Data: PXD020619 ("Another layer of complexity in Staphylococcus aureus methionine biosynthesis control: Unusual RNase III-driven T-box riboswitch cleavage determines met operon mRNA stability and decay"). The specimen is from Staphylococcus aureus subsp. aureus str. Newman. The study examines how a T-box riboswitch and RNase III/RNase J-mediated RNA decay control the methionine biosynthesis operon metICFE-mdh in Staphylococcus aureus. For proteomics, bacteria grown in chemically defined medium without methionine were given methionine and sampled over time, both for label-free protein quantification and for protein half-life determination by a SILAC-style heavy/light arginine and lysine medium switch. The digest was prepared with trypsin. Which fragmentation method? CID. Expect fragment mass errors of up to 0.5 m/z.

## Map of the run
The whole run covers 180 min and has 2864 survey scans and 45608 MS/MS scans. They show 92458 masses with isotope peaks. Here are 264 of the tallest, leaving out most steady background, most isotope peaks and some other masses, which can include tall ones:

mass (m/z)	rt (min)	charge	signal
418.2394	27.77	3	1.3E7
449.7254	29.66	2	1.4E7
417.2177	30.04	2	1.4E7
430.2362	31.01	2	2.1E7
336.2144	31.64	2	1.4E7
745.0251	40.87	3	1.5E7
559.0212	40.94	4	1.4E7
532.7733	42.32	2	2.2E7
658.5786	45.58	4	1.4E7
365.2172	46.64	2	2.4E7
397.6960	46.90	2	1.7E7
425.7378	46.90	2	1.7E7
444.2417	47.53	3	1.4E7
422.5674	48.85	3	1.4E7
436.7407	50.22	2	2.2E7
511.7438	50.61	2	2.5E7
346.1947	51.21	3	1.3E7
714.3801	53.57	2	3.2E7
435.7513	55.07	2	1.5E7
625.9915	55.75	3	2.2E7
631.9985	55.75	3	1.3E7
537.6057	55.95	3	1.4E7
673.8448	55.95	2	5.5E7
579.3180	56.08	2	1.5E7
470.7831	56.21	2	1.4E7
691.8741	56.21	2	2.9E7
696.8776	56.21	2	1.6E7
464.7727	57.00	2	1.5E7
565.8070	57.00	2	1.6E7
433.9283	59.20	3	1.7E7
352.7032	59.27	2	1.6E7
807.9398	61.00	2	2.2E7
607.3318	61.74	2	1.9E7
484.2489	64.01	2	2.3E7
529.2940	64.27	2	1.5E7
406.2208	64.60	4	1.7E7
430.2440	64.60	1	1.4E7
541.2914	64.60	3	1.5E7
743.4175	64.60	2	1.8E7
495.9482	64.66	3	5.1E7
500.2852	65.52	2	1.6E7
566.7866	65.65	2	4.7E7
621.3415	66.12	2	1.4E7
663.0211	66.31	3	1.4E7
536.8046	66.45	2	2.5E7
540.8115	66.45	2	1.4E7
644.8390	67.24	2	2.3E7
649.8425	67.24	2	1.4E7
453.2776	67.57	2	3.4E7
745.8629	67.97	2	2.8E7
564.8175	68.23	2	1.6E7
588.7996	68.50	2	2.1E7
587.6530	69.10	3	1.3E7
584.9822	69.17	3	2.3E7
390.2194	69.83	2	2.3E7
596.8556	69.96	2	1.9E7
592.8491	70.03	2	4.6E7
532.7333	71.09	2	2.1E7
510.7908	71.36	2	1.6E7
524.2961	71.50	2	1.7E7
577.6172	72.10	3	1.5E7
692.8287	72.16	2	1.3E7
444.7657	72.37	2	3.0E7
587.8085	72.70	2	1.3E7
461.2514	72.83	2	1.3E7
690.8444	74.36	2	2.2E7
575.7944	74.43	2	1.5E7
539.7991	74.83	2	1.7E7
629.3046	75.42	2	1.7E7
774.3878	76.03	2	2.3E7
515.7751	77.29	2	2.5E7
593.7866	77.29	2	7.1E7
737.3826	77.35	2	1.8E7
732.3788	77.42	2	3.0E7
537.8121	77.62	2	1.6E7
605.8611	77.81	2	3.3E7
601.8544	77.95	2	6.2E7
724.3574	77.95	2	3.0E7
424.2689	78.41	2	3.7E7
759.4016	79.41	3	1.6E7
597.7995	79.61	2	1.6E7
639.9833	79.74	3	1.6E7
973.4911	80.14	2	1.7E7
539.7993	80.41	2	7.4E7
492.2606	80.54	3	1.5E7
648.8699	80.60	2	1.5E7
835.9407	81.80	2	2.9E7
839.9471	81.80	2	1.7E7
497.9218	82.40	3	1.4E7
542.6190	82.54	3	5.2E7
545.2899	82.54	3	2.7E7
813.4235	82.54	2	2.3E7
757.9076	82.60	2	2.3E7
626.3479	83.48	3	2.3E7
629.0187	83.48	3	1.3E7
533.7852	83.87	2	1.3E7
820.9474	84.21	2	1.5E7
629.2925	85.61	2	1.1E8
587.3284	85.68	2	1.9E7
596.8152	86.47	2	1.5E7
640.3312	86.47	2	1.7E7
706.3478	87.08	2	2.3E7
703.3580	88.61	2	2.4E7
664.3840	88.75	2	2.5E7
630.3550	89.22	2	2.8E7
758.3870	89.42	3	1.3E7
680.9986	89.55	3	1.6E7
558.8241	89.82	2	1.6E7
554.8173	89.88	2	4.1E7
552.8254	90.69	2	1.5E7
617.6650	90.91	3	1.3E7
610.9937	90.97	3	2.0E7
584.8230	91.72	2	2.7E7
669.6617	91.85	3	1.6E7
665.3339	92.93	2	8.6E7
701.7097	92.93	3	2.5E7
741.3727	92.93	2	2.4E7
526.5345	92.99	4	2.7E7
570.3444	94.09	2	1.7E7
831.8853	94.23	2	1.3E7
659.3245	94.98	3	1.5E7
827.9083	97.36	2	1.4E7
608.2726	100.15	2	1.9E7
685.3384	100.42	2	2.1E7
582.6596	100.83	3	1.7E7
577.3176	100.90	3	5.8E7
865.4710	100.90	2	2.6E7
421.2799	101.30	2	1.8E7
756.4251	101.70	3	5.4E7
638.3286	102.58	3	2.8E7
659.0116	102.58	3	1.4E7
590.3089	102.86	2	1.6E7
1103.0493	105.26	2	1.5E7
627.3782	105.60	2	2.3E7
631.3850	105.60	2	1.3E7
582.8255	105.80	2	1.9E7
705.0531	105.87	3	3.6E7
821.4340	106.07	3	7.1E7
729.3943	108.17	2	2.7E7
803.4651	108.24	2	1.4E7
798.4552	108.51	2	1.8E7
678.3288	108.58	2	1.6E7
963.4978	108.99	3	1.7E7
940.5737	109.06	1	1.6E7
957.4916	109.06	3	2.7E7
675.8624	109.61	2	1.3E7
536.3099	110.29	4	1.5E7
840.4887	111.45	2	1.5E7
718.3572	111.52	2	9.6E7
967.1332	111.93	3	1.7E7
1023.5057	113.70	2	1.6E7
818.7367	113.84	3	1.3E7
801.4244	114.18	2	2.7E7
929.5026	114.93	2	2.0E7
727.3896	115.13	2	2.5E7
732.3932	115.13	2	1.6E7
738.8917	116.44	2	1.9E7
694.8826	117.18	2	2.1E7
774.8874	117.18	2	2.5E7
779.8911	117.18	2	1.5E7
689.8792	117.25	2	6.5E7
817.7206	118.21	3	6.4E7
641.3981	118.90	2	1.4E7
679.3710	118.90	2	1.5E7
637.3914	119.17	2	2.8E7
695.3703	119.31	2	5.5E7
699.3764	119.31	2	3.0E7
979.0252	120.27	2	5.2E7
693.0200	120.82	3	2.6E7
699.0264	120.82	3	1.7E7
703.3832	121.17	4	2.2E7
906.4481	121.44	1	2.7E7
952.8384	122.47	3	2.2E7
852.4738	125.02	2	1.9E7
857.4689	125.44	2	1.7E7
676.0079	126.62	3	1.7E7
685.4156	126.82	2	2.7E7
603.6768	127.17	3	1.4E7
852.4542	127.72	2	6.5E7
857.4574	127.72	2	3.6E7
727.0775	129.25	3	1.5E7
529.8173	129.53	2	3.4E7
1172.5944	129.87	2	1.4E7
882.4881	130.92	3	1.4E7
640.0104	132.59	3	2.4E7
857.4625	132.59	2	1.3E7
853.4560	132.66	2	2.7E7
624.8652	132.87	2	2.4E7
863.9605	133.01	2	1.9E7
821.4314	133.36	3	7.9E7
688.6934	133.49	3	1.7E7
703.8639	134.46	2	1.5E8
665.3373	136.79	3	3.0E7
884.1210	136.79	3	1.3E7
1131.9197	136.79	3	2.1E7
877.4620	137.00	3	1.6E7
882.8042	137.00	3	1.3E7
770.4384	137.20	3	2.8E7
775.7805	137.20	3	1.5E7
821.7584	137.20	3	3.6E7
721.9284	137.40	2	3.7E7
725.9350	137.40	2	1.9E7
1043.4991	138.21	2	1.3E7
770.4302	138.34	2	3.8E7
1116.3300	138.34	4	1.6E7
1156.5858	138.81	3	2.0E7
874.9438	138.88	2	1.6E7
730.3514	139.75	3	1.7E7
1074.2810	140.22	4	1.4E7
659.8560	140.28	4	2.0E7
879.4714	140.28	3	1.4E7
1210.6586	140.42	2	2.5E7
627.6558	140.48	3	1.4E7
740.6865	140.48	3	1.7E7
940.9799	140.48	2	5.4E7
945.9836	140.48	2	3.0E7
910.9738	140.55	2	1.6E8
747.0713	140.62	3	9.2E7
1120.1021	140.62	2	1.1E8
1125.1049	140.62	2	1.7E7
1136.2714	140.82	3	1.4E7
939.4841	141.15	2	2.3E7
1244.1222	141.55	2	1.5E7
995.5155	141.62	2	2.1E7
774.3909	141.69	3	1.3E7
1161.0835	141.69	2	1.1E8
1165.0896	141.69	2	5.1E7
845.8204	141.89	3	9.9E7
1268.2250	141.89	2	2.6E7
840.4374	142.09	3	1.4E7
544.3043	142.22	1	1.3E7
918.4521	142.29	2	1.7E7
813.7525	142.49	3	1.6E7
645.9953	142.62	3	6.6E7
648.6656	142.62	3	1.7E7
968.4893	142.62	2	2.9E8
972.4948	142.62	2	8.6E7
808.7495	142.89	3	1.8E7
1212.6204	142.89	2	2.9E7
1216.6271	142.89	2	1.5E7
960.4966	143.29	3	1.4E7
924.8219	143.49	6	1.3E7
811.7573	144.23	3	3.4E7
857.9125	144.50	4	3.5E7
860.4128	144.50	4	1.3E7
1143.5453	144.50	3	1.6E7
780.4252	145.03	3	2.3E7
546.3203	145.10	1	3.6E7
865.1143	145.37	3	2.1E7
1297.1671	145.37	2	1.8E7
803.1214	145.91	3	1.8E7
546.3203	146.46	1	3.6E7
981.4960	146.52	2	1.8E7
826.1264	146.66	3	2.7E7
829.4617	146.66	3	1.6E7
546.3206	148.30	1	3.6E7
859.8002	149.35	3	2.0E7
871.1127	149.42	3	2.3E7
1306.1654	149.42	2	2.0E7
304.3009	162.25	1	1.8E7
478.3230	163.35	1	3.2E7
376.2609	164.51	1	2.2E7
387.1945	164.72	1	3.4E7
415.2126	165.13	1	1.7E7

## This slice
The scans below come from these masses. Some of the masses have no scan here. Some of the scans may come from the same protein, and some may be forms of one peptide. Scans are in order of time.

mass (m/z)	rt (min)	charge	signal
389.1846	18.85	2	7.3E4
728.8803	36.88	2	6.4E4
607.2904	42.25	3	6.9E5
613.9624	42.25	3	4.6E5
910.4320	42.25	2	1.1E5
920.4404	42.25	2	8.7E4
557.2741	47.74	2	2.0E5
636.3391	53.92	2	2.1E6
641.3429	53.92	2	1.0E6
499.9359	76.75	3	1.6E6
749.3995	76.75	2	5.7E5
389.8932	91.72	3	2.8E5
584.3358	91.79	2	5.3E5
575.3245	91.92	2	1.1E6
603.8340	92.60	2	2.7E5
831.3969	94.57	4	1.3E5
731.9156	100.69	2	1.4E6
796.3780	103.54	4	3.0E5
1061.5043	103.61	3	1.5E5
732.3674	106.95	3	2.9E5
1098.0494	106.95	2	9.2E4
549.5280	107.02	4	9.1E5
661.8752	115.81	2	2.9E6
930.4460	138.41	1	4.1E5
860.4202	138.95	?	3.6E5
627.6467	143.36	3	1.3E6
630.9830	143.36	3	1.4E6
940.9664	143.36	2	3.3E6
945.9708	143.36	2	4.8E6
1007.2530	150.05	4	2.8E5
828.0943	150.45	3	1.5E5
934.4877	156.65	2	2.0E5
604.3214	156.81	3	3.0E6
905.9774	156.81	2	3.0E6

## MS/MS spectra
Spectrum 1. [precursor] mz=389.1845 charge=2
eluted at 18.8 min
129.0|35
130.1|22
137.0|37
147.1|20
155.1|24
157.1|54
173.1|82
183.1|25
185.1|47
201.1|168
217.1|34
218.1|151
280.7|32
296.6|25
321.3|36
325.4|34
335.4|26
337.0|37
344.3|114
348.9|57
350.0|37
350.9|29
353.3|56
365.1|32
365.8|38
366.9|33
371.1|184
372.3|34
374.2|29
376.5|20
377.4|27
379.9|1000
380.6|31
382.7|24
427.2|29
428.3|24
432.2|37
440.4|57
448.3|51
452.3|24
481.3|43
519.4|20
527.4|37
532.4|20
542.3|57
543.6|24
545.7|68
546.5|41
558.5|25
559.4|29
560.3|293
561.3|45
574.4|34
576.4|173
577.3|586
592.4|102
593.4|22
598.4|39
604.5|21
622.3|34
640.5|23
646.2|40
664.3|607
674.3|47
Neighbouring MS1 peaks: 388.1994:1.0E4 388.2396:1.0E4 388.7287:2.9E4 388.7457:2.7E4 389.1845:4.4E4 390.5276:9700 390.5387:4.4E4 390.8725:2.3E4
Leading candidate: ISEDDAK
ID confidence: almost certain
Interpreted peaks:
  147.1 y1
  173.1 a2
  183.1 b2-H2O
  201.1 b2
  218.1 y2
  379.9 precursor-H2O++
  427.2 b4-H2O
  448.3 y4
  542.3 b5-H2O
  560.3 b5
  561.3 b5 13C
  577.3 y5
  664.3 y6

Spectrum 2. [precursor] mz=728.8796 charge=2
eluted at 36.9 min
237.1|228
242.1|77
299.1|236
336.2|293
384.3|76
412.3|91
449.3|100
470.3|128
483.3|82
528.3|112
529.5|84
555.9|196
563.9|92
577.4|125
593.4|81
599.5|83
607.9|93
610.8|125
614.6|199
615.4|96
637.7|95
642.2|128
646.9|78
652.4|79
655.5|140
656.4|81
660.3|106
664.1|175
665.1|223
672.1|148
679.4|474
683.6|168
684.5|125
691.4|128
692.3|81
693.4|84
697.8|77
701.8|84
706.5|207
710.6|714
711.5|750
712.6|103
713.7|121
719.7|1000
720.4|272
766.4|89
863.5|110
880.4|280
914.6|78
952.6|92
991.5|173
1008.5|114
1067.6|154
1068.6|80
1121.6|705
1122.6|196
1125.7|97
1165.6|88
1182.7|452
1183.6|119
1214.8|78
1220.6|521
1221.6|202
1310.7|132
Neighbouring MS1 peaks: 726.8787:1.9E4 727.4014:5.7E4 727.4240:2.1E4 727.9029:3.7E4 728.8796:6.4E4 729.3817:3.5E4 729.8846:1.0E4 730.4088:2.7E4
Leading candidate: VHVLQNNFDDKK
ID confidence: almost certain
Interpreted peaks:
  237.1 b2
  336.2 b3
  449.3 b4
  577.4 b5
  610.8 y10++
  646.9 b11-H2O++
  652.4 y5
  679.4 y11++
  691.4 b6
  719.7 precursor-H2O++
  766.4 y6
  880.4 y7
  952.6 b8
  991.5 y8-NH3
  1008.5 y8
  1067.6 b9
  1068.6 b9 13C
  1121.6 y9
  1122.6 y9 13C
  1165.6 b10-NH3
  1182.7 b10
  1183.6 b10 13C
  1220.6 y10
  1221.6 y10 13C
  1310.7 b11

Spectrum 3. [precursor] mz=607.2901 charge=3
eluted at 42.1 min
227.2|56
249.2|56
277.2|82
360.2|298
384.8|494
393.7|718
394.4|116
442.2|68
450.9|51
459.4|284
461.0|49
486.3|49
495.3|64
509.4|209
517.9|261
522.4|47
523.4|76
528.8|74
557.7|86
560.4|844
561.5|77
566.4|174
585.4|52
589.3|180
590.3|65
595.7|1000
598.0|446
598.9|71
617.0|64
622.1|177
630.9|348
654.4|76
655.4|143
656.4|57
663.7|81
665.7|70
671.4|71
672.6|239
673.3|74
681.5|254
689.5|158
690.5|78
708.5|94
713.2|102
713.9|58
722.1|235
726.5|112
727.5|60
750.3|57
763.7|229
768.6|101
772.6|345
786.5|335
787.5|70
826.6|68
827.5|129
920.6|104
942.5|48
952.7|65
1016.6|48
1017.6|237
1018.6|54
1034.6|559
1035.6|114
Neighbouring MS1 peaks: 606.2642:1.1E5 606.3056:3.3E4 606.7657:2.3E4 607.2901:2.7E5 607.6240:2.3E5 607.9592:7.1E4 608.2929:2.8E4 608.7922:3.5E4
Leading candidate: LYQREDDNPETVANR
ID confidence: almost certain
Interpreted peaks:
  249.2 a2
  277.2 b2
  360.2 y3
  384.8 y7-H2O++
  393.7 y7++
  450.9 y8++
  459.4 y4
  461.0 b7++
  517.9 b8++
  560.4 y5
  671.4 y6-H2O
  681.5 b11++
  689.5 y6
  708.5 y12++
  722.1 b12-H2O++
  772.6 y13++
  786.5 y7
  920.6 b7
  1016.6 b8-H2O
  1034.6 b8
  1035.6 b8 13C

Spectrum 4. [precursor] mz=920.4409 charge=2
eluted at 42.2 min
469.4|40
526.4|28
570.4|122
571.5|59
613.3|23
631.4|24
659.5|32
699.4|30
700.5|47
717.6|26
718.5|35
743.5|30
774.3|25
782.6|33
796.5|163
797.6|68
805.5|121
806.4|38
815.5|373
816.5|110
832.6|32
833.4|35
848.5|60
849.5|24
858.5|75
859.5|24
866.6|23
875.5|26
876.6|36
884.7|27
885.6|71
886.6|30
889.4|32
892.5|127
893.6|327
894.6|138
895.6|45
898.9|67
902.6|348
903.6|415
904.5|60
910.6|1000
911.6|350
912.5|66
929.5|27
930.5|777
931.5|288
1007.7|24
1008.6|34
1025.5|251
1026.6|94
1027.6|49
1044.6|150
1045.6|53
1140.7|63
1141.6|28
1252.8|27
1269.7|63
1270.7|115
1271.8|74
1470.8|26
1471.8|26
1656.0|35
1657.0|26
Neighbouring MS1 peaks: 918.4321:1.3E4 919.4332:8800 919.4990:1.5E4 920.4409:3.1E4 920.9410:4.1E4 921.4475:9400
Leading candidate: LYQR(+10)EDDNPETVANR(+10)
ID confidence: almost certain
Interpreted peaks:
  469.4 y4
  570.4 y5
  699.4 y6
  700.5 b5
  718.5 y12++
  782.6 y13++
  796.5 y7
  815.5 b6
  816.5 b6 13C
  892.5 y8-H2O
  893.6 y8-NH3
  894.6 y8-NH3 13C
  910.6 y8
  930.5 b7
  931.5 b7 13C
  1007.7 y9-H2O
  1008.6 y9-NH3
  1025.5 y9
  1044.6 b8
  1045.6 b8 13C
  1140.7 y10
  1141.6 b9
  1269.7 y11
  1270.7 b10
  1271.8 b10 13C
  1470.8 b12
  1471.8 b12 13C
  1656.0 b14
  1657.0 b14 13C

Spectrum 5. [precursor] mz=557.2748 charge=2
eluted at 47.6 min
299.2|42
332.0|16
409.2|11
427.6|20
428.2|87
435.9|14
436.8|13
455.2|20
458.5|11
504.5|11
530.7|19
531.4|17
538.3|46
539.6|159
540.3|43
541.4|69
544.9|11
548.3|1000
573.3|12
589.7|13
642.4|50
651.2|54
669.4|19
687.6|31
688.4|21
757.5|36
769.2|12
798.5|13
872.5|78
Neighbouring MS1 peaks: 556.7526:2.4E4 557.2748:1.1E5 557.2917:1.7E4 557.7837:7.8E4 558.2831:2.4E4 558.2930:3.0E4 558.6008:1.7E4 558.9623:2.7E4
Leading candidate: QIDDTLENR(+10)
ID confidence: almost certain
Interpreted peaks:
  299.2 y2
  428.2 y3
  455.2 b4-NH3
  541.4 y4
  548.3 precursor-H2O++
  573.3 b5
  642.4 y5
  757.5 y6
  872.5 y7

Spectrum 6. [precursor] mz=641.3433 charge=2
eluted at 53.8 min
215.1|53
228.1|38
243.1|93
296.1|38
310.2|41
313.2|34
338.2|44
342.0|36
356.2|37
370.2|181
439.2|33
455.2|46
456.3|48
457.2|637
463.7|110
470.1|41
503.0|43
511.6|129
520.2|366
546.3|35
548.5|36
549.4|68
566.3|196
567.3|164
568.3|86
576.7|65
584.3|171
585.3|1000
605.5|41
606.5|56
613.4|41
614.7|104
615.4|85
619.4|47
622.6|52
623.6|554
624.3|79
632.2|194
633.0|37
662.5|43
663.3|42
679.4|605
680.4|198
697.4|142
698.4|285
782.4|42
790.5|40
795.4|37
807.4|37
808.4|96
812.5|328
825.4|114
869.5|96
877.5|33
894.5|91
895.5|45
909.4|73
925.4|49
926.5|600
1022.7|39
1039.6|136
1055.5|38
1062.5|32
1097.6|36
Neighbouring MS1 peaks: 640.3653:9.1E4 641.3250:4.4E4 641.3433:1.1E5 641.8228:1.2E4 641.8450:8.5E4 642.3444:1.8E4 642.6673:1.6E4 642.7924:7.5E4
Leading candidate: ELINNIQSGQR(+10)
ID confidence: almost certain
Interpreted peaks:
  243.1 b2
  296.1 y2-NH3
  313.2 y2
  338.2 b3-H2O
  356.2 b3
  370.2 y3
  439.2 y4-H2O
  457.2 y4
  463.7 y8++
  520.2 y9++
  566.3 b5-H2O
  584.3 b5
  585.3 y5
  632.2 precursor-H2O++
  679.4 b6-H2O
  697.4 b6
  698.4 y6
  795.4 y7-NH3
  807.4 b7-H2O
  808.4 b7-NH3
  812.5 y7
  825.4 b7
  894.5 b8-H2O
  909.4 y8-NH3
  926.5 y8
  1039.6 y9
  1097.6 b10

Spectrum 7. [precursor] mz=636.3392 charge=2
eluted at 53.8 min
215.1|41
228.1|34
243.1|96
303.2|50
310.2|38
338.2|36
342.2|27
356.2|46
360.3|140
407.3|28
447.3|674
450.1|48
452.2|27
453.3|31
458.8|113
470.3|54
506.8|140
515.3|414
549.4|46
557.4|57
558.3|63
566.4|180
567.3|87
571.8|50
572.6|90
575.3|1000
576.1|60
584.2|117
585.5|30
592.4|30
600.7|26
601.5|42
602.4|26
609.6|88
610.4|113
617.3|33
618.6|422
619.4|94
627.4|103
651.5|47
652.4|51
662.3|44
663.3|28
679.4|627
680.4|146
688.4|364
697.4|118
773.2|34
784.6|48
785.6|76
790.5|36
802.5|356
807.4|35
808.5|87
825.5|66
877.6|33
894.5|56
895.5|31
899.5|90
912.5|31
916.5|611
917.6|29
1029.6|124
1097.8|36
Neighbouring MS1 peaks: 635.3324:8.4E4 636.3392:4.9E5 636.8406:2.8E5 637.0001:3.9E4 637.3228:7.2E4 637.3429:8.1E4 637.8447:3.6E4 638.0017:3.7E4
Against scan 6, the neutral mass is about 10.01 Da lighter. The peaks in common include scan 6's b2, b3, b5, b6 and b7. Shifted by that mass: that scan's y2 to 303.2, y3 to 360.3, y4 to 447.3, y5 to 575.3, y6 to 688.4.
Leading candidate: ELINNIQSGQR
ID confidence: almost certain
Interpreted peaks:
  215.1 a2
  243.1 b2
  303.2 y2
  338.2 b3-H2O
  342.2 y3-H2O
  356.2 b3
  360.3 y3
  447.3 y4
  452.2 b4-H2O
  453.3 b4-NH3
  458.8 y8++
  470.3 b4
  515.3 y9++
  557.4 y5-H2O
  558.3 y5-NH3
  566.4 b5-H2O
  575.3 y5
  584.2 b5
  627.4 precursor-H2O++
  679.4 b6-H2O
  688.4 y6
  697.4 b6
  802.5 y7
  807.4 b7-H2O
  808.5 b7-NH3
  825.5 b7
  894.5 b8-H2O
  899.5 y8-NH3
  912.5 b8
  916.5 y8
  917.6 y8 13C
  1029.6 y9

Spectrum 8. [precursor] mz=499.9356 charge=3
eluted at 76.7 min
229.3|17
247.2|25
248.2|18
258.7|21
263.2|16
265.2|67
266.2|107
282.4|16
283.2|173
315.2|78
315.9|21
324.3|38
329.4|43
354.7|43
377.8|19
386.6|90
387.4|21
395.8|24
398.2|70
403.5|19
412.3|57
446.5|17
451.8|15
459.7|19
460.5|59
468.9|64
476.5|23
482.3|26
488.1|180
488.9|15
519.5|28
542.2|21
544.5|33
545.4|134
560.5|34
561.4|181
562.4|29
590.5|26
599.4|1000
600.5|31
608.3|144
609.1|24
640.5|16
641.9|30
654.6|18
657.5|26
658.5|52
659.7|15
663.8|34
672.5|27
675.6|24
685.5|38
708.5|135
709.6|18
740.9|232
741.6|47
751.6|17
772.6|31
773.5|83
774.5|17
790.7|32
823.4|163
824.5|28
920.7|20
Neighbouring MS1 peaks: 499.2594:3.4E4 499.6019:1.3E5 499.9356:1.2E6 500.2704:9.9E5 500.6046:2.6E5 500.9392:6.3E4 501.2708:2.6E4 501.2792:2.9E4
Leading candidate: QSK(+8)PILDFYDQK(+8)
ID confidence: almost certain
Interpreted peaks:
  266.2 y2-NH3
  283.2 y2
  324.3 a3
  354.7 y5++
  386.6 b7-H2O++
  395.8 b7++
  398.2 y3
  412.3 y6++
  468.9 y7++
  545.4 b5-NH3
  561.4 y4
  599.4 b10-H2O++
  608.3 b10++
  641.9 y10++
  657.5 b6-H2O
  672.5 b11++
  675.6 b6
  685.5 y11++
  708.5 y5
  709.6 y5 13C
  823.4 y6
  824.5 y6 13C

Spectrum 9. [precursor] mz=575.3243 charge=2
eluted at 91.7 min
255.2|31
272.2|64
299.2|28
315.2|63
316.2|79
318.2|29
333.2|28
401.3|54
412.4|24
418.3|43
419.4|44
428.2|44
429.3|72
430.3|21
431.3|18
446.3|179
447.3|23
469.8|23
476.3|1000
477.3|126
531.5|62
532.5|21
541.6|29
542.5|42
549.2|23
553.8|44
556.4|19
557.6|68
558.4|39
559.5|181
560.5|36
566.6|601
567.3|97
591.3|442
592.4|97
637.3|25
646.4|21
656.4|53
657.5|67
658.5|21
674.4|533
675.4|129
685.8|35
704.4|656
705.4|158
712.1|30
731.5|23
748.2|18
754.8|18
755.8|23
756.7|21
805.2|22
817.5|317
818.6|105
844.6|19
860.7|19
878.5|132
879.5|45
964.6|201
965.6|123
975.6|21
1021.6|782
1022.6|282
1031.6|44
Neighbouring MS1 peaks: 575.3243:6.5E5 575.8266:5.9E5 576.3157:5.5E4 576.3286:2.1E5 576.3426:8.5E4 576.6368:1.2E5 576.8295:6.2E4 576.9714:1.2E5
Leading candidate: KGFLLDGFPR
ID confidence: almost certain
Interpreted peaks:
  255.2 y2-NH3
  272.2 y2
  315.2 b3-H2O
  316.2 b3-NH3
  333.2 b3
  401.3 y3-H2O
  418.3 a4
  419.4 y3
  428.2 b4-H2O
  429.3 b4-NH3
  430.3 b4-NH3 13C
  446.3 b4
  447.3 b4 13C
  476.3 y4
  477.3 y4 13C
  531.5 a5
  559.5 b5
  560.5 b5 13C
  566.6 precursor-H2O++
  591.3 y5
  592.4 y5 13C
  646.4 a6
  656.4 b6-H2O
  657.5 b6-NH3
  658.5 b6-NH3 13C
  674.4 b6
  675.4 b6 13C
  704.4 y6
  705.4 y6 13C
  731.5 b7
  817.5 y7
  818.6 y7 13C
  878.5 b8
  879.5 b8 13C
  964.6 y8
  965.6 y8 13C
  975.6 b9
  1021.6 y9
  1022.6 y9 13C

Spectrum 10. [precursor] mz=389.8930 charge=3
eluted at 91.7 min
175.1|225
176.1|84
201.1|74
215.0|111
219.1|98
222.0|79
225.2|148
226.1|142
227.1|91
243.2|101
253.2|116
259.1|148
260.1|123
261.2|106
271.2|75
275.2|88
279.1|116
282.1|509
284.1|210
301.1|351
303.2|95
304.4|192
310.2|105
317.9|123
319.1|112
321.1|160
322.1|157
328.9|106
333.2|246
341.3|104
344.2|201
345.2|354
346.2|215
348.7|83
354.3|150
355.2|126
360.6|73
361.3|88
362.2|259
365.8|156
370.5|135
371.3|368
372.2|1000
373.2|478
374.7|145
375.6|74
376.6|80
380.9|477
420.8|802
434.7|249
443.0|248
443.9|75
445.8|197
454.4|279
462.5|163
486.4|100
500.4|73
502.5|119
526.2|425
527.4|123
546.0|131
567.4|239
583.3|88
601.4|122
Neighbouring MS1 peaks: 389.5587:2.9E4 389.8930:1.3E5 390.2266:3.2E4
Leading candidate: K(+8)GFLLDGFPR(+10)
ID confidence: highly likely
Interpreted peaks:
  282.1 y2
  301.1 y5++
  341.3 b3
  370.5 b7++
  454.4 b4
  486.4 y4
  567.4 b5
  601.4 y5

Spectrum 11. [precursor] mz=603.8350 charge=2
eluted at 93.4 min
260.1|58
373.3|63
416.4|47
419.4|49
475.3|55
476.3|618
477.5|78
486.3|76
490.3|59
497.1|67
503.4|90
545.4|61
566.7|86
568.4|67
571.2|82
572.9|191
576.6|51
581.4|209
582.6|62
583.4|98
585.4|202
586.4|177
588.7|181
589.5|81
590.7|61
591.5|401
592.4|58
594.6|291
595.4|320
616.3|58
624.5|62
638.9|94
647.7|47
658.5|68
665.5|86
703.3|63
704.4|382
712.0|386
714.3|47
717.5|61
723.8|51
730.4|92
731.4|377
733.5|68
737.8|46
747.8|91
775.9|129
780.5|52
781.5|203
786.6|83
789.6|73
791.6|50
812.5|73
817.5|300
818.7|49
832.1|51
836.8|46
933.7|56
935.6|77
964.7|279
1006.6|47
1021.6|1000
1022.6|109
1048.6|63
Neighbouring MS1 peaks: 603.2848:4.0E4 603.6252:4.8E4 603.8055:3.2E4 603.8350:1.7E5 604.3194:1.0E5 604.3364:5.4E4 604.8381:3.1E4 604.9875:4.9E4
Compared with scan 9, this peptide measures about 57.02 Da heavier. Recurring here: scan 9's y3, y4, y5, y6, y7, y8 and y9. Shifted by that mass: scan 9's b4 to 503.4, b5 to 616.3, b6 to 731.4, b8 to 935.6.
Leading candidate: (cam)-KGFLLDGFPR
ID confidence: more likely than not
Next best: K(cam)GFLLDGFPR (less likely)
Interpreted peaks under the best match:
  373.3 b3-NH3
  419.4 y3
  475.3 a4
  476.3 y4
  477.5 y4 13C
  486.3 b4-NH3
  503.4 b4
  591.5 y5
  592.4 y5 13C
  616.3 b5
  704.4 y6
  731.4 b6
  817.5 y7
  935.6 b8
  964.7 y8
  1021.6 y9
  1022.6 y9 13C

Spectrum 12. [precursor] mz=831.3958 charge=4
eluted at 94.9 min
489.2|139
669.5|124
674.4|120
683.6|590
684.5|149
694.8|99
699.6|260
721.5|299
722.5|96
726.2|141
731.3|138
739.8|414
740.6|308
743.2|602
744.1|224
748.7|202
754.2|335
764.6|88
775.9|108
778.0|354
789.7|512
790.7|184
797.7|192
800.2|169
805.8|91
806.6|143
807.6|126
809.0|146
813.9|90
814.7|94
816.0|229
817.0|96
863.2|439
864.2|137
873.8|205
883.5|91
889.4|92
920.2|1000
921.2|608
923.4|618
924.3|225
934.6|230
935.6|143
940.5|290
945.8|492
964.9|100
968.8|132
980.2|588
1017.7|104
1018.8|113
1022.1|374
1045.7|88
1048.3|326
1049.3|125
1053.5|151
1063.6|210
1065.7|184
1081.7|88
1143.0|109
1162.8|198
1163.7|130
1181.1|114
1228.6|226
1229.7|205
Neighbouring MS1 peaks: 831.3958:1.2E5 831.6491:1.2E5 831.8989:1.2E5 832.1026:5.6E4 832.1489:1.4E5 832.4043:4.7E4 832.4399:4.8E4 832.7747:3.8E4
Leading candidate: RIC(cam)ESC(cam)GTTYHLVFNPPKVEGIC(cam)DIDGGK
ID confidence: almost certain
Interpreted peaks:
  489.2 y5
  683.6 b11++
  739.8 b12++
  743.2 y14++
  764.6 y7
  789.7 b13++
  800.2 y15++
  806.6 b6
  863.2 b14++
  873.8 y16++
  920.2 b15++
  923.4 y17++
  934.6 y9
  935.6 y9 13C
  945.8 b24+++
  968.8 b16++
  1048.3 y19++
  1063.6 y10
  1065.7 b9
  1162.8 y11
  1163.7 y11 13C
  1228.6 b10
  1229.7 b10 13C

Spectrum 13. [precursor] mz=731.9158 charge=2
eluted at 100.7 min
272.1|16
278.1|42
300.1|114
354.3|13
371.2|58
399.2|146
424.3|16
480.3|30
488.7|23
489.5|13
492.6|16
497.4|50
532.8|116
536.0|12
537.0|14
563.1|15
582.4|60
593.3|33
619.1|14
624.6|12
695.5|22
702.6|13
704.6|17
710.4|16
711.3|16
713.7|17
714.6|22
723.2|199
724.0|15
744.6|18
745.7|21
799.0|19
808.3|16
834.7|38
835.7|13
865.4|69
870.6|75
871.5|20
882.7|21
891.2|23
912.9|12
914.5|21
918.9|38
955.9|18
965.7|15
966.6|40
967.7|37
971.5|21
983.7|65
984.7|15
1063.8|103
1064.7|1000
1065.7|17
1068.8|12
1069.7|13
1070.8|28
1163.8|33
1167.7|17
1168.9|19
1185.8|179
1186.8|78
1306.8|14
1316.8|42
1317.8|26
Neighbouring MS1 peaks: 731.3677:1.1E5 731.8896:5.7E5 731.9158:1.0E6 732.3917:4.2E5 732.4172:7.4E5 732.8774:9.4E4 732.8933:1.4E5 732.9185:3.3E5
Leading candidate: GELVPDEVTVGIVK(+8)
ID confidence: highly likely
Interpreted peaks:
  300.1 b3
  371.2 a4
  399.2 b4
  532.8 y10++
  582.4 y11++
  593.3 b6-H2O
  723.2 precursor-H2O++
  834.7 y8-H2O
  835.7 y8-H2O 13C
  1064.7 y10
  1065.7 y10 13C
  1163.8 y11

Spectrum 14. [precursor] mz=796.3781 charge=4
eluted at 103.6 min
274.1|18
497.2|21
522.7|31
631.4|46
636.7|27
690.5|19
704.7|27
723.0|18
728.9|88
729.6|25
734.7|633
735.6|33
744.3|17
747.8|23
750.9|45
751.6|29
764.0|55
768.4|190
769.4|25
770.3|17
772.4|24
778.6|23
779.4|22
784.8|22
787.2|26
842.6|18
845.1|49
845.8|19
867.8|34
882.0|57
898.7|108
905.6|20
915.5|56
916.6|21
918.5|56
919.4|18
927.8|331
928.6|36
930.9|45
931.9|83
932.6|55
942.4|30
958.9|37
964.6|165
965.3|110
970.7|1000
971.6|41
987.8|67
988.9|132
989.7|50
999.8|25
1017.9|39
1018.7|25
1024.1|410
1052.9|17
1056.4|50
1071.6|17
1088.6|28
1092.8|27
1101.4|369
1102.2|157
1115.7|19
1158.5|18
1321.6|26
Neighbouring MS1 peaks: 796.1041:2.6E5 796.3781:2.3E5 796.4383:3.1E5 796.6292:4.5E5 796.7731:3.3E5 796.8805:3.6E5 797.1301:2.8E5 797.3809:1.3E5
Leading candidate: IC(cam)ESC(cam)GTTYHLVFNPPK(+8)VEGIC(cam)DIDGGK(+8)
ID confidence: highly likely
Interpreted peaks:
  274.1 b2
  497.2 y5
  750.9 y14++
  772.4 y7
  784.8 b13++
  898.7 y24+++
  927.8 y25+++
  942.4 y9
  964.6 y26-H2O+++
  970.7 y26+++
  987.8 y18++
  1024.1 y27+++

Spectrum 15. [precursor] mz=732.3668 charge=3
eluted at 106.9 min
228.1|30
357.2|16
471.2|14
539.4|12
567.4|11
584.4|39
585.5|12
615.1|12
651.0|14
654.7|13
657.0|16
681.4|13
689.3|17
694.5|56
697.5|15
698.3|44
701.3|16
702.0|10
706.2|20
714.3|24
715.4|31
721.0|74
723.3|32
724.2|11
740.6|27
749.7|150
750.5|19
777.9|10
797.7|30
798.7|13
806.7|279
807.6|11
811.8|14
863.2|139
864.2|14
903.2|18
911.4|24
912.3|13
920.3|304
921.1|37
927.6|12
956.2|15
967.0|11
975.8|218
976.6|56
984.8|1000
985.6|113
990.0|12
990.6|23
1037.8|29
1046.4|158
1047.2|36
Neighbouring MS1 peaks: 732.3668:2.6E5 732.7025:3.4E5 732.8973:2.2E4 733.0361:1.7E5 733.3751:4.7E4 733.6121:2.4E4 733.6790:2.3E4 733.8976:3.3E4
Leading candidate: NIENLNPGDSVDHFFLVHK
ID confidence: almost certain
Interpreted peaks:
  228.1 b2
  584.4 b5
  585.5 b5 13C
  698.3 b6
  740.6 y13-H2O++
  749.7 y13++
  806.7 y14++
  863.2 y15++
  920.3 y16++
  975.8 y17-H2O++ or y17-NH3++
  984.8 y17++

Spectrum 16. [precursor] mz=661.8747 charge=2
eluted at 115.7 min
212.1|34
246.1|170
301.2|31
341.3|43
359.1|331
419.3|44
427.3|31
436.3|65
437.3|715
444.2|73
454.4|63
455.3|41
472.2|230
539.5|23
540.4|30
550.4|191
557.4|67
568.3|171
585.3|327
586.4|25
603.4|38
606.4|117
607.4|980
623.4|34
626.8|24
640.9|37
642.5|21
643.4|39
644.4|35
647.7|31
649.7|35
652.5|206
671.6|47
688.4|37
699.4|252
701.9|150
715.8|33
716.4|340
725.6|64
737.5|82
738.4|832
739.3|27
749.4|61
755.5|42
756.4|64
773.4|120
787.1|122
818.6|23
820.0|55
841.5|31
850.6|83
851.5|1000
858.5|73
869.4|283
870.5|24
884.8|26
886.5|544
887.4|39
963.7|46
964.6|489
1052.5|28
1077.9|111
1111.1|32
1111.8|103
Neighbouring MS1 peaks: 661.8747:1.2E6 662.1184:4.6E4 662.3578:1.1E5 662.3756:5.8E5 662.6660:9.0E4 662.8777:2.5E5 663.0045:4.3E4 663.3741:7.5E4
Leading candidate: MNIILMGLPGAGK(+8)
ID confidence: almost certain
Interpreted peaks:
  212.1 y2
  246.1 b2
  341.3 b3-H2O
  359.1 b3
  419.3 y5-H2O
  437.3 y5
  444.2 a4
  454.4 b4-H2O
  472.2 b4
  539.5 y11++
  550.4 y6
  557.4 a5
  568.3 b5-NH3
  585.3 b5
  586.4 b5 13C
  607.4 y7
  688.4 a6
  699.4 b6-NH3
  716.4 b6
  738.4 y8
  739.3 y8 13C
  755.5 b7-H2O
  756.4 b7-NH3
  773.4 b7
  851.5 y9
  869.4 b8-NH3
  870.5 b8-NH3 13C
  886.5 b8
  887.4 b8 13C
  964.6 y10
  1077.9 y11
  1111.8 b11

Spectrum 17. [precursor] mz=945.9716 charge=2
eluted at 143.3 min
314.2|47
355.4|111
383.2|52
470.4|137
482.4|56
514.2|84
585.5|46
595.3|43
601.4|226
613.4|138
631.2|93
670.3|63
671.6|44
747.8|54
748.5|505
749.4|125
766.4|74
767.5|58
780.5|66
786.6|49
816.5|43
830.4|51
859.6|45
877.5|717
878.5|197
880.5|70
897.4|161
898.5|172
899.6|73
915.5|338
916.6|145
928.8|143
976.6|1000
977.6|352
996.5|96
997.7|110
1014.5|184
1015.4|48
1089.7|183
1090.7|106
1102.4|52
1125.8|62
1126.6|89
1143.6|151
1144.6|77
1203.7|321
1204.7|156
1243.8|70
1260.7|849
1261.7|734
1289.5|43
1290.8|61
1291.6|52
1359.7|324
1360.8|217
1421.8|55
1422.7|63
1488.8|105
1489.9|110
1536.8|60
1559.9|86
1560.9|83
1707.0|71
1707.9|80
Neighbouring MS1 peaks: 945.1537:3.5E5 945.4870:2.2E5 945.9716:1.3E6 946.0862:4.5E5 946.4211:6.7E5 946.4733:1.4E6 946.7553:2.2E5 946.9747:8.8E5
Leading candidate: MTVAEVGNIVEFMDGLR(+10)
ID confidence: almost certain
Interpreted peaks:
  314.2 b3-H2O
  355.4 y3
  470.4 y4
  514.2 b5-H2O
  601.4 y5
  613.4 b6-H2O
  631.2 y11++
  670.3 b7-H2O
  748.5 y6
  749.4 y6 13C
  780.5 y14++
  859.6 y7-H2O
  877.5 y7
  878.5 y7 13C
  880.5 y16++
  897.4 b9-H2O
  898.5 b9-NH3
  899.6 b9-NH3 13C
  915.5 b9
  916.6 b9 13C
  976.6 y8
  977.6 y8 13C
  996.5 b10-H2O
  997.7 b10-NH3
  1014.5 b10
  1015.4 b10 13C
  1089.7 y9
  1090.7 y9 13C
  1125.8 b11-H2O
  1126.6 b11-NH3
  1143.6 b11
  1144.6 b11 13C
  1203.7 y10
  1204.7 y10 13C
  1243.8 y11-NH3
  1260.7 y11
  1261.7 y11 13C
  1290.8 b12
  1291.6 b12 13C
  1359.7 y12
  1360.8 y12 13C
  1421.8 b13
  1488.8 y13
  1489.9 y13 13C
  1536.8 b14
  1559.9 y14
  1560.9 y14 13C
  1707.0 b16
  1707.9 b16 13C

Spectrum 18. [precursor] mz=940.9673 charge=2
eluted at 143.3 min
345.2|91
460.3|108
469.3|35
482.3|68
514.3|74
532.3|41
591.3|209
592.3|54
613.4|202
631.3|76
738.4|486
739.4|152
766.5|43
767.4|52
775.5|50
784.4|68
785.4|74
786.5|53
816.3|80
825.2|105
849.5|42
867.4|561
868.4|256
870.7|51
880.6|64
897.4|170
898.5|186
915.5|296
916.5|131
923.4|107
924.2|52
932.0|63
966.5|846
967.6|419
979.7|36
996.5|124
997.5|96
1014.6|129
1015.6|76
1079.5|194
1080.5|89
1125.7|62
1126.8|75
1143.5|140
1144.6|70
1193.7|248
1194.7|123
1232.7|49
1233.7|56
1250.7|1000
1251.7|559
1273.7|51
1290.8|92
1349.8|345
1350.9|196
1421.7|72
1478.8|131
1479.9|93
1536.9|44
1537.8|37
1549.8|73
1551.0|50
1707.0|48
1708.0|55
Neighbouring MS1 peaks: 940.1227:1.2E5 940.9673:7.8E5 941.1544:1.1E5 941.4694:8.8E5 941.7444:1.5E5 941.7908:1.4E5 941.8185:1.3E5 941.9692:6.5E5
Compared with scan 17, the neutral mass is about 10.01 Da lighter. The peaks in common include that scan's b9, b10, b11, b12, b13, b14 and b16. Shifted by that mass: scan 17's y3 to 345.2, y4 to 460.3, y5 to 591.3, y6 to 738.4, y7 to 867.4.
Leading candidate: MTVAEVGNIVEFMDGLR
ID confidence: almost certain
Interpreted peaks:
  345.2 y3
  460.3 y4
  514.3 b5-H2O
  532.3 b5
  591.3 y5
  592.3 y5 13C
  613.4 b6-H2O
  631.3 b6
  738.4 y6
  739.4 y6 13C
  766.5 y14-H2O++
  775.5 y14++
  784.4 b8-H2O
  785.4 b8-NH3
  825.2 y15++
  849.5 y7-H2O
  867.4 y7
  868.4 y7 13C
  897.4 b9-H2O
  898.5 b9-NH3
  915.5 b9
  916.5 b9 13C
  932.0 precursor-H2O++
  966.5 y8
  967.6 y8 13C
  996.5 b10-H2O
  1014.6 b10
  1015.6 b10 13C
  1079.5 y9
  1080.5 y9 13C
  1125.7 b11-H2O
  1143.5 b11
  1144.6 b11 13C
  1193.7 y10
  1194.7 y10 13C
  1232.7 y11-H2O
  1233.7 y11-NH3
  1250.7 y11
  1251.7 y11 13C
  1273.7 b12-NH3
  1290.8 b12
  1349.8 y12
  1350.9 y12 13C
  1421.7 b13
  1478.8 y13
  1479.9 y13 13C
  1536.9 b14
  1537.8 b14 13C
  1549.8 y14
  1551.0 y14 13C
  1707.0 b16
  1708.0 b16 13C

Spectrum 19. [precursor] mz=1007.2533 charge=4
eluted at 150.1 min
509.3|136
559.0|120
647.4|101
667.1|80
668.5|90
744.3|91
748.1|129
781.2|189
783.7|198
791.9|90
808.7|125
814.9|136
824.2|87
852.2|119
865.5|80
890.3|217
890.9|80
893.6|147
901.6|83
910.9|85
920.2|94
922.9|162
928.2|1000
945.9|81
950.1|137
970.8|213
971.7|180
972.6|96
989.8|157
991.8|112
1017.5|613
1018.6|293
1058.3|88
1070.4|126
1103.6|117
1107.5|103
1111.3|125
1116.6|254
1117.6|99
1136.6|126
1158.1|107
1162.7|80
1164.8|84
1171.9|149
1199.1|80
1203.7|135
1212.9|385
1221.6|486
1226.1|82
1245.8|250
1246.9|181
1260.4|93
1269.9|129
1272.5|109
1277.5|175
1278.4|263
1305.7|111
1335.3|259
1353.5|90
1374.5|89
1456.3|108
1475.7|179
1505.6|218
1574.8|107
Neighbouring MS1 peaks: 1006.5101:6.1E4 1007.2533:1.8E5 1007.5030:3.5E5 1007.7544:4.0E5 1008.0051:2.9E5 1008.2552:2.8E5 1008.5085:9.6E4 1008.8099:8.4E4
Leading candidate: TIEQAEALNNIMSELDRNIDAVINIEVPEEELMNR
ID confidence: highly likely
Interpreted peaks:
  559.0 y9++
  1017.5 y8
  1018.6 y8 13C
  1116.6 y9
  1117.6 y9 13C
  1162.7 b21-H2O++
  1171.9 b21++
  1221.6 b22++
  1245.8 y10
  1246.9 y10 13C
  1505.6 b27++

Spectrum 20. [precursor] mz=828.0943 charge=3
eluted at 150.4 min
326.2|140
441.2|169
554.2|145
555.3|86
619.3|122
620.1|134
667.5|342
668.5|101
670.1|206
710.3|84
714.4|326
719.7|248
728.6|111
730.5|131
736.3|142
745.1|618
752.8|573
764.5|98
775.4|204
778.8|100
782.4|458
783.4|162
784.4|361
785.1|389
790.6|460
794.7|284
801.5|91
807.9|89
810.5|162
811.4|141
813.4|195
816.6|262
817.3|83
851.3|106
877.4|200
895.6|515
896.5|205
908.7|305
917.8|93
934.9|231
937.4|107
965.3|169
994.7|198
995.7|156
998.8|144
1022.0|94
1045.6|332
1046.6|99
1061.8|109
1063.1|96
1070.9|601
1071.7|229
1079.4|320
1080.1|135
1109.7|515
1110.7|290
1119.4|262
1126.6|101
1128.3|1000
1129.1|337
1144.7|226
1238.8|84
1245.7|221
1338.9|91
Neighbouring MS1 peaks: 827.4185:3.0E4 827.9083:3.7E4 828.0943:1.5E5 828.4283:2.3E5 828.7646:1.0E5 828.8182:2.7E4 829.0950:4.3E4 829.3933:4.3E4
Leading candidate: NIDGSKDISDVTKDVIDILDH(cam)L
ID confidence: more likely than not
Interpreted peaks:
  326.2 y2 or b3-NH3
  441.2 y3 or y11-H2O+++
  667.5 y5
  668.5 y5 13C
  670.1 y11++
  714.4 y19+++
  719.7 y12++
  730.5 b7
  745.1 b14++
  752.8 y20+++
  764.5 y6-H2O
  782.4 y6
  783.4 y6 13C
  794.7 b15++
  851.3 b16++
  877.4 y15++
  895.6 y7
  896.5 y7 13C
  908.7 b17++
  934.9 y16++
  965.3 b18++
  994.7 y8
  995.7 y8 13C
  998.8 y17++
  1022.0 b19++
  1045.6 b10
  1046.6 b10 13C
  1061.8 y19-H2O++
  1070.9 y19++
  1079.4 b20++
  1109.7 y9
  1110.7 y9 13C
  1119.4 y20-H2O++
  1126.6 b11-H2O
  1128.3 y20++
  1144.7 b11
  1245.7 b12
  1338.9 y11

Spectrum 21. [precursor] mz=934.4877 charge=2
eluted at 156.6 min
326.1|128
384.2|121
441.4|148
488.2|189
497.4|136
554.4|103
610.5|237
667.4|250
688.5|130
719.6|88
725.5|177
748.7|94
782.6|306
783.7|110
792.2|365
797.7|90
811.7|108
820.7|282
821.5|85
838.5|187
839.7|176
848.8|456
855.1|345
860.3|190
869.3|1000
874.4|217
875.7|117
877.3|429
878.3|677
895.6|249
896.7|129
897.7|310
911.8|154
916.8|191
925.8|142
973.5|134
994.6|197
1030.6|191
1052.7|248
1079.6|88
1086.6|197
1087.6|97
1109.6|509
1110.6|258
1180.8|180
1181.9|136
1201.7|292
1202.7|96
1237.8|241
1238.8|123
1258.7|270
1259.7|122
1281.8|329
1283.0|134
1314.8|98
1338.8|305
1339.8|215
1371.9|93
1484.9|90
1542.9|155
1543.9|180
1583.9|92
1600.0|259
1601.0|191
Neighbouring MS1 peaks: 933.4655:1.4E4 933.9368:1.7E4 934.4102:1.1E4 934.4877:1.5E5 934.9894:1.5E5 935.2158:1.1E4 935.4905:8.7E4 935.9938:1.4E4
Leading candidate: DISDVTKDVIDILDH(cam)L
ID confidence: more likely than not
Interpreted peaks:
  326.1 y2
  441.4 y3
  554.4 y4
  667.4 y5
  719.6 y12++
  782.6 y6
  783.7 y6 13C
  820.7 y14++
  869.3 b15++
  874.4 b8
  877.3 y15++
  895.6 y7
  896.7 y7 13C
  925.8 precursor-H2O++
  973.5 b9
  994.6 y8
  1086.6 b10
  1087.6 b10 13C
  1109.6 y9
  1110.6 y9 13C
  1201.7 b11
  1202.7 b11 13C
  1237.8 y10
  1238.8 y10 13C
  1314.8 b12
  1338.8 y11
  1339.8 y11 13C
  1542.9 b14
  1543.9 b14 13C

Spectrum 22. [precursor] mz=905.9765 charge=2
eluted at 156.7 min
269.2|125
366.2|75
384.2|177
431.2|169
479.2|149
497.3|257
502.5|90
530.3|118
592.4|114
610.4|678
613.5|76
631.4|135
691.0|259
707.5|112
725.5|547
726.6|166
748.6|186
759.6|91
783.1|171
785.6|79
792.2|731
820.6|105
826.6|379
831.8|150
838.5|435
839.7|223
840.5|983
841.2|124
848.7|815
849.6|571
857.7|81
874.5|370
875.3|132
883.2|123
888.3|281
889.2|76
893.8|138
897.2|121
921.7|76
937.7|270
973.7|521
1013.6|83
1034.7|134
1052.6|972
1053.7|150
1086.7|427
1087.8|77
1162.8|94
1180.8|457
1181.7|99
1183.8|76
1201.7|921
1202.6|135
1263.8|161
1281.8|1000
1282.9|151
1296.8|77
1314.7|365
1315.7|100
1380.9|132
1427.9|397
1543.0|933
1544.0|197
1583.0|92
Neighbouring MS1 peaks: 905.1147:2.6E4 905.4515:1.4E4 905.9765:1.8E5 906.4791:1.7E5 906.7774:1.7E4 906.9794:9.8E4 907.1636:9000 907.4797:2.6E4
Leading candidate: DISDVTKDVIDILDHL
ID confidence: almost certain
Interpreted peaks:
  269.2 y2
  366.2 y3-H2O
  384.2 y3
  431.2 b4
  497.3 y4
  530.3 b5
  592.4 y5-H2O
  610.4 y5
  613.5 b6-H2O
  631.4 b6
  691.0 y12++
  707.5 y6-H2O
  725.5 y6
  726.6 y6 13C
  748.6 y13++
  759.6 b7
  783.1 y14-H2O++
  792.2 y14++
  820.6 y7-H2O
  838.5 y7
  839.7 y7 13C
  840.5 b15++
  848.7 y15++
  874.5 b8
  875.3 b8 13C
  897.2 precursor-H2O++
  937.7 y8
  973.7 b9
  1034.7 y9-H2O
  1052.6 y9
  1053.7 y9 13C
  1086.7 b10
  1087.8 b10 13C
  1162.8 y10-H2O
  1180.8 y10
  1181.7 y10 13C
  1183.8 b11-H2O
  1201.7 b11
  1202.6 b11 13C
  1263.8 y11-H2O
  1281.8 y11
  1282.9 y11 13C
  1296.8 b12-H2O
  1314.7 b12
  1315.7 b12 13C
  1380.9 y12
  1427.9 b13
  1543.0 b14
  1544.0 b14 13C
  1583.0 y14

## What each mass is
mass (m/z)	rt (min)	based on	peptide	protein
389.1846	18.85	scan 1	ISEDDAK	adk
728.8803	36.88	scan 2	VHVLQNNFDDKK	Uncharacterized protein (A0A0H3K8F9)
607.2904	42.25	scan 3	LYQREDDNPETVANR	adk
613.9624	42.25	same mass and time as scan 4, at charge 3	LYQR(+10)EDDNPETVANR(+10)	adk
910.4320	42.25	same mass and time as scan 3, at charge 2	LYQREDDNPETVANR	adk
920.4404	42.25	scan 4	LYQR(+10)EDDNPETVANR(+10)	adk
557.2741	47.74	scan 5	QIDDTLENR(+10)	Uncharacterized protein (A0A0H3K8F9)
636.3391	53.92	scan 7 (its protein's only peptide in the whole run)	ELINNIQSGQR	Preprotein translocase, YajC subunit (A0A0H3KGW9) (rests on one peptide)
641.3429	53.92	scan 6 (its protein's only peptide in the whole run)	ELINNIQSGQR(+10)	Preprotein translocase, YajC subunit (A0A0H3KGW9) (rests on one peptide)
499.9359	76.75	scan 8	QSK(+8)PILDFYDQK(+8)	adk
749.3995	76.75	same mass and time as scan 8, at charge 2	QSK(+8)PILDFYDQK(+8)	adk
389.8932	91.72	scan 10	K(+8)GFLLDGFPR(+10)	adk
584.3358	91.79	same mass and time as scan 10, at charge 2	K(+8)GFLLDGFPR(+10)	adk
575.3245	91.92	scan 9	KGFLLDGFPR	adk
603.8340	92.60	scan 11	(cam)-KGFLLDGFPR (site uncertain)	adk
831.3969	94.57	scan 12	RIC(cam)ESC(cam)GTTYHLVFNPPKVEGIC(cam)DIDGGK	adk
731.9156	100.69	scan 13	GELVPDEVTVGIVK(+8)	adk
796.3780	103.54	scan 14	IC(cam)ESC(cam)GTTYHLVFNPPK(+8)VEGIC(cam)DIDGGK(+8)	adk
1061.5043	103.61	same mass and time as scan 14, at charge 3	IC(cam)ESC(cam)GTTYHLVFNPPK(+8)VEGIC(cam)DIDGGK(+8)	adk
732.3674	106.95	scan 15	NIENLNPGDSVDHFFLVHK	Cmp binding factor 1 (A0A0H3KHB0)
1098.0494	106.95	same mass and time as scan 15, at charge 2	NIENLNPGDSVDHFFLVHK	Cmp binding factor 1 (A0A0H3KHB0)
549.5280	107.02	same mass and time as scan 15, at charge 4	NIENLNPGDSVDHFFLVHK	Cmp binding factor 1 (A0A0H3KHB0)
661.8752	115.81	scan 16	MNIILMGLPGAGK(+8)	adk
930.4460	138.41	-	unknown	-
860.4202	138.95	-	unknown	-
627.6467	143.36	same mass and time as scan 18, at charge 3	MTVAEVGNIVEFMDGLR	Uncharacterized protein (A0A0H3K791)
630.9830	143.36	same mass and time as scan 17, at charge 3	MTVAEVGNIVEFMDGLR(+10)	Uncharacterized protein (A0A0H3K791)
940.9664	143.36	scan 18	MTVAEVGNIVEFMDGLR	Uncharacterized protein (A0A0H3K791)
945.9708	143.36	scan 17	MTVAEVGNIVEFMDGLR(+10)	Uncharacterized protein (A0A0H3K791)
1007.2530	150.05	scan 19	TIEQAEALNNIMSELDRNIDAVINIEVPEEELMNR	adk
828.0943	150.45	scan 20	NIDGSKDISDVTKDVIDILDH(cam)L (uncertain)	adk, if the peptide is right
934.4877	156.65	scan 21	DISDVTKDVIDILDH(cam)L (uncertain)	adk, if the peptide is right
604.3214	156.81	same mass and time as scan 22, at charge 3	DISDVTKDVIDILDHL	adk
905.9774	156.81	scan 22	DISDVTKDVIDILDHL	adk

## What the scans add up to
- Scans 1, 3, 4, 8, 9, 10, 11, 12, 13, 14, 16, 19 and 22: 10 peptides of Adenylate kinase (adk, P65201). These scans cover residues 1-13, 56-69, 72-123, 128-171, 178-189 and 200-215 of its 215 residues. Scans 20 and 21 may belong here too.
- Scans 2 and 5: 2 peptides of Uncharacterized protein (NWMN_1497, A0A0H3K8F9). These scans cover residues 35-43 and 48-59 of its 96 residues.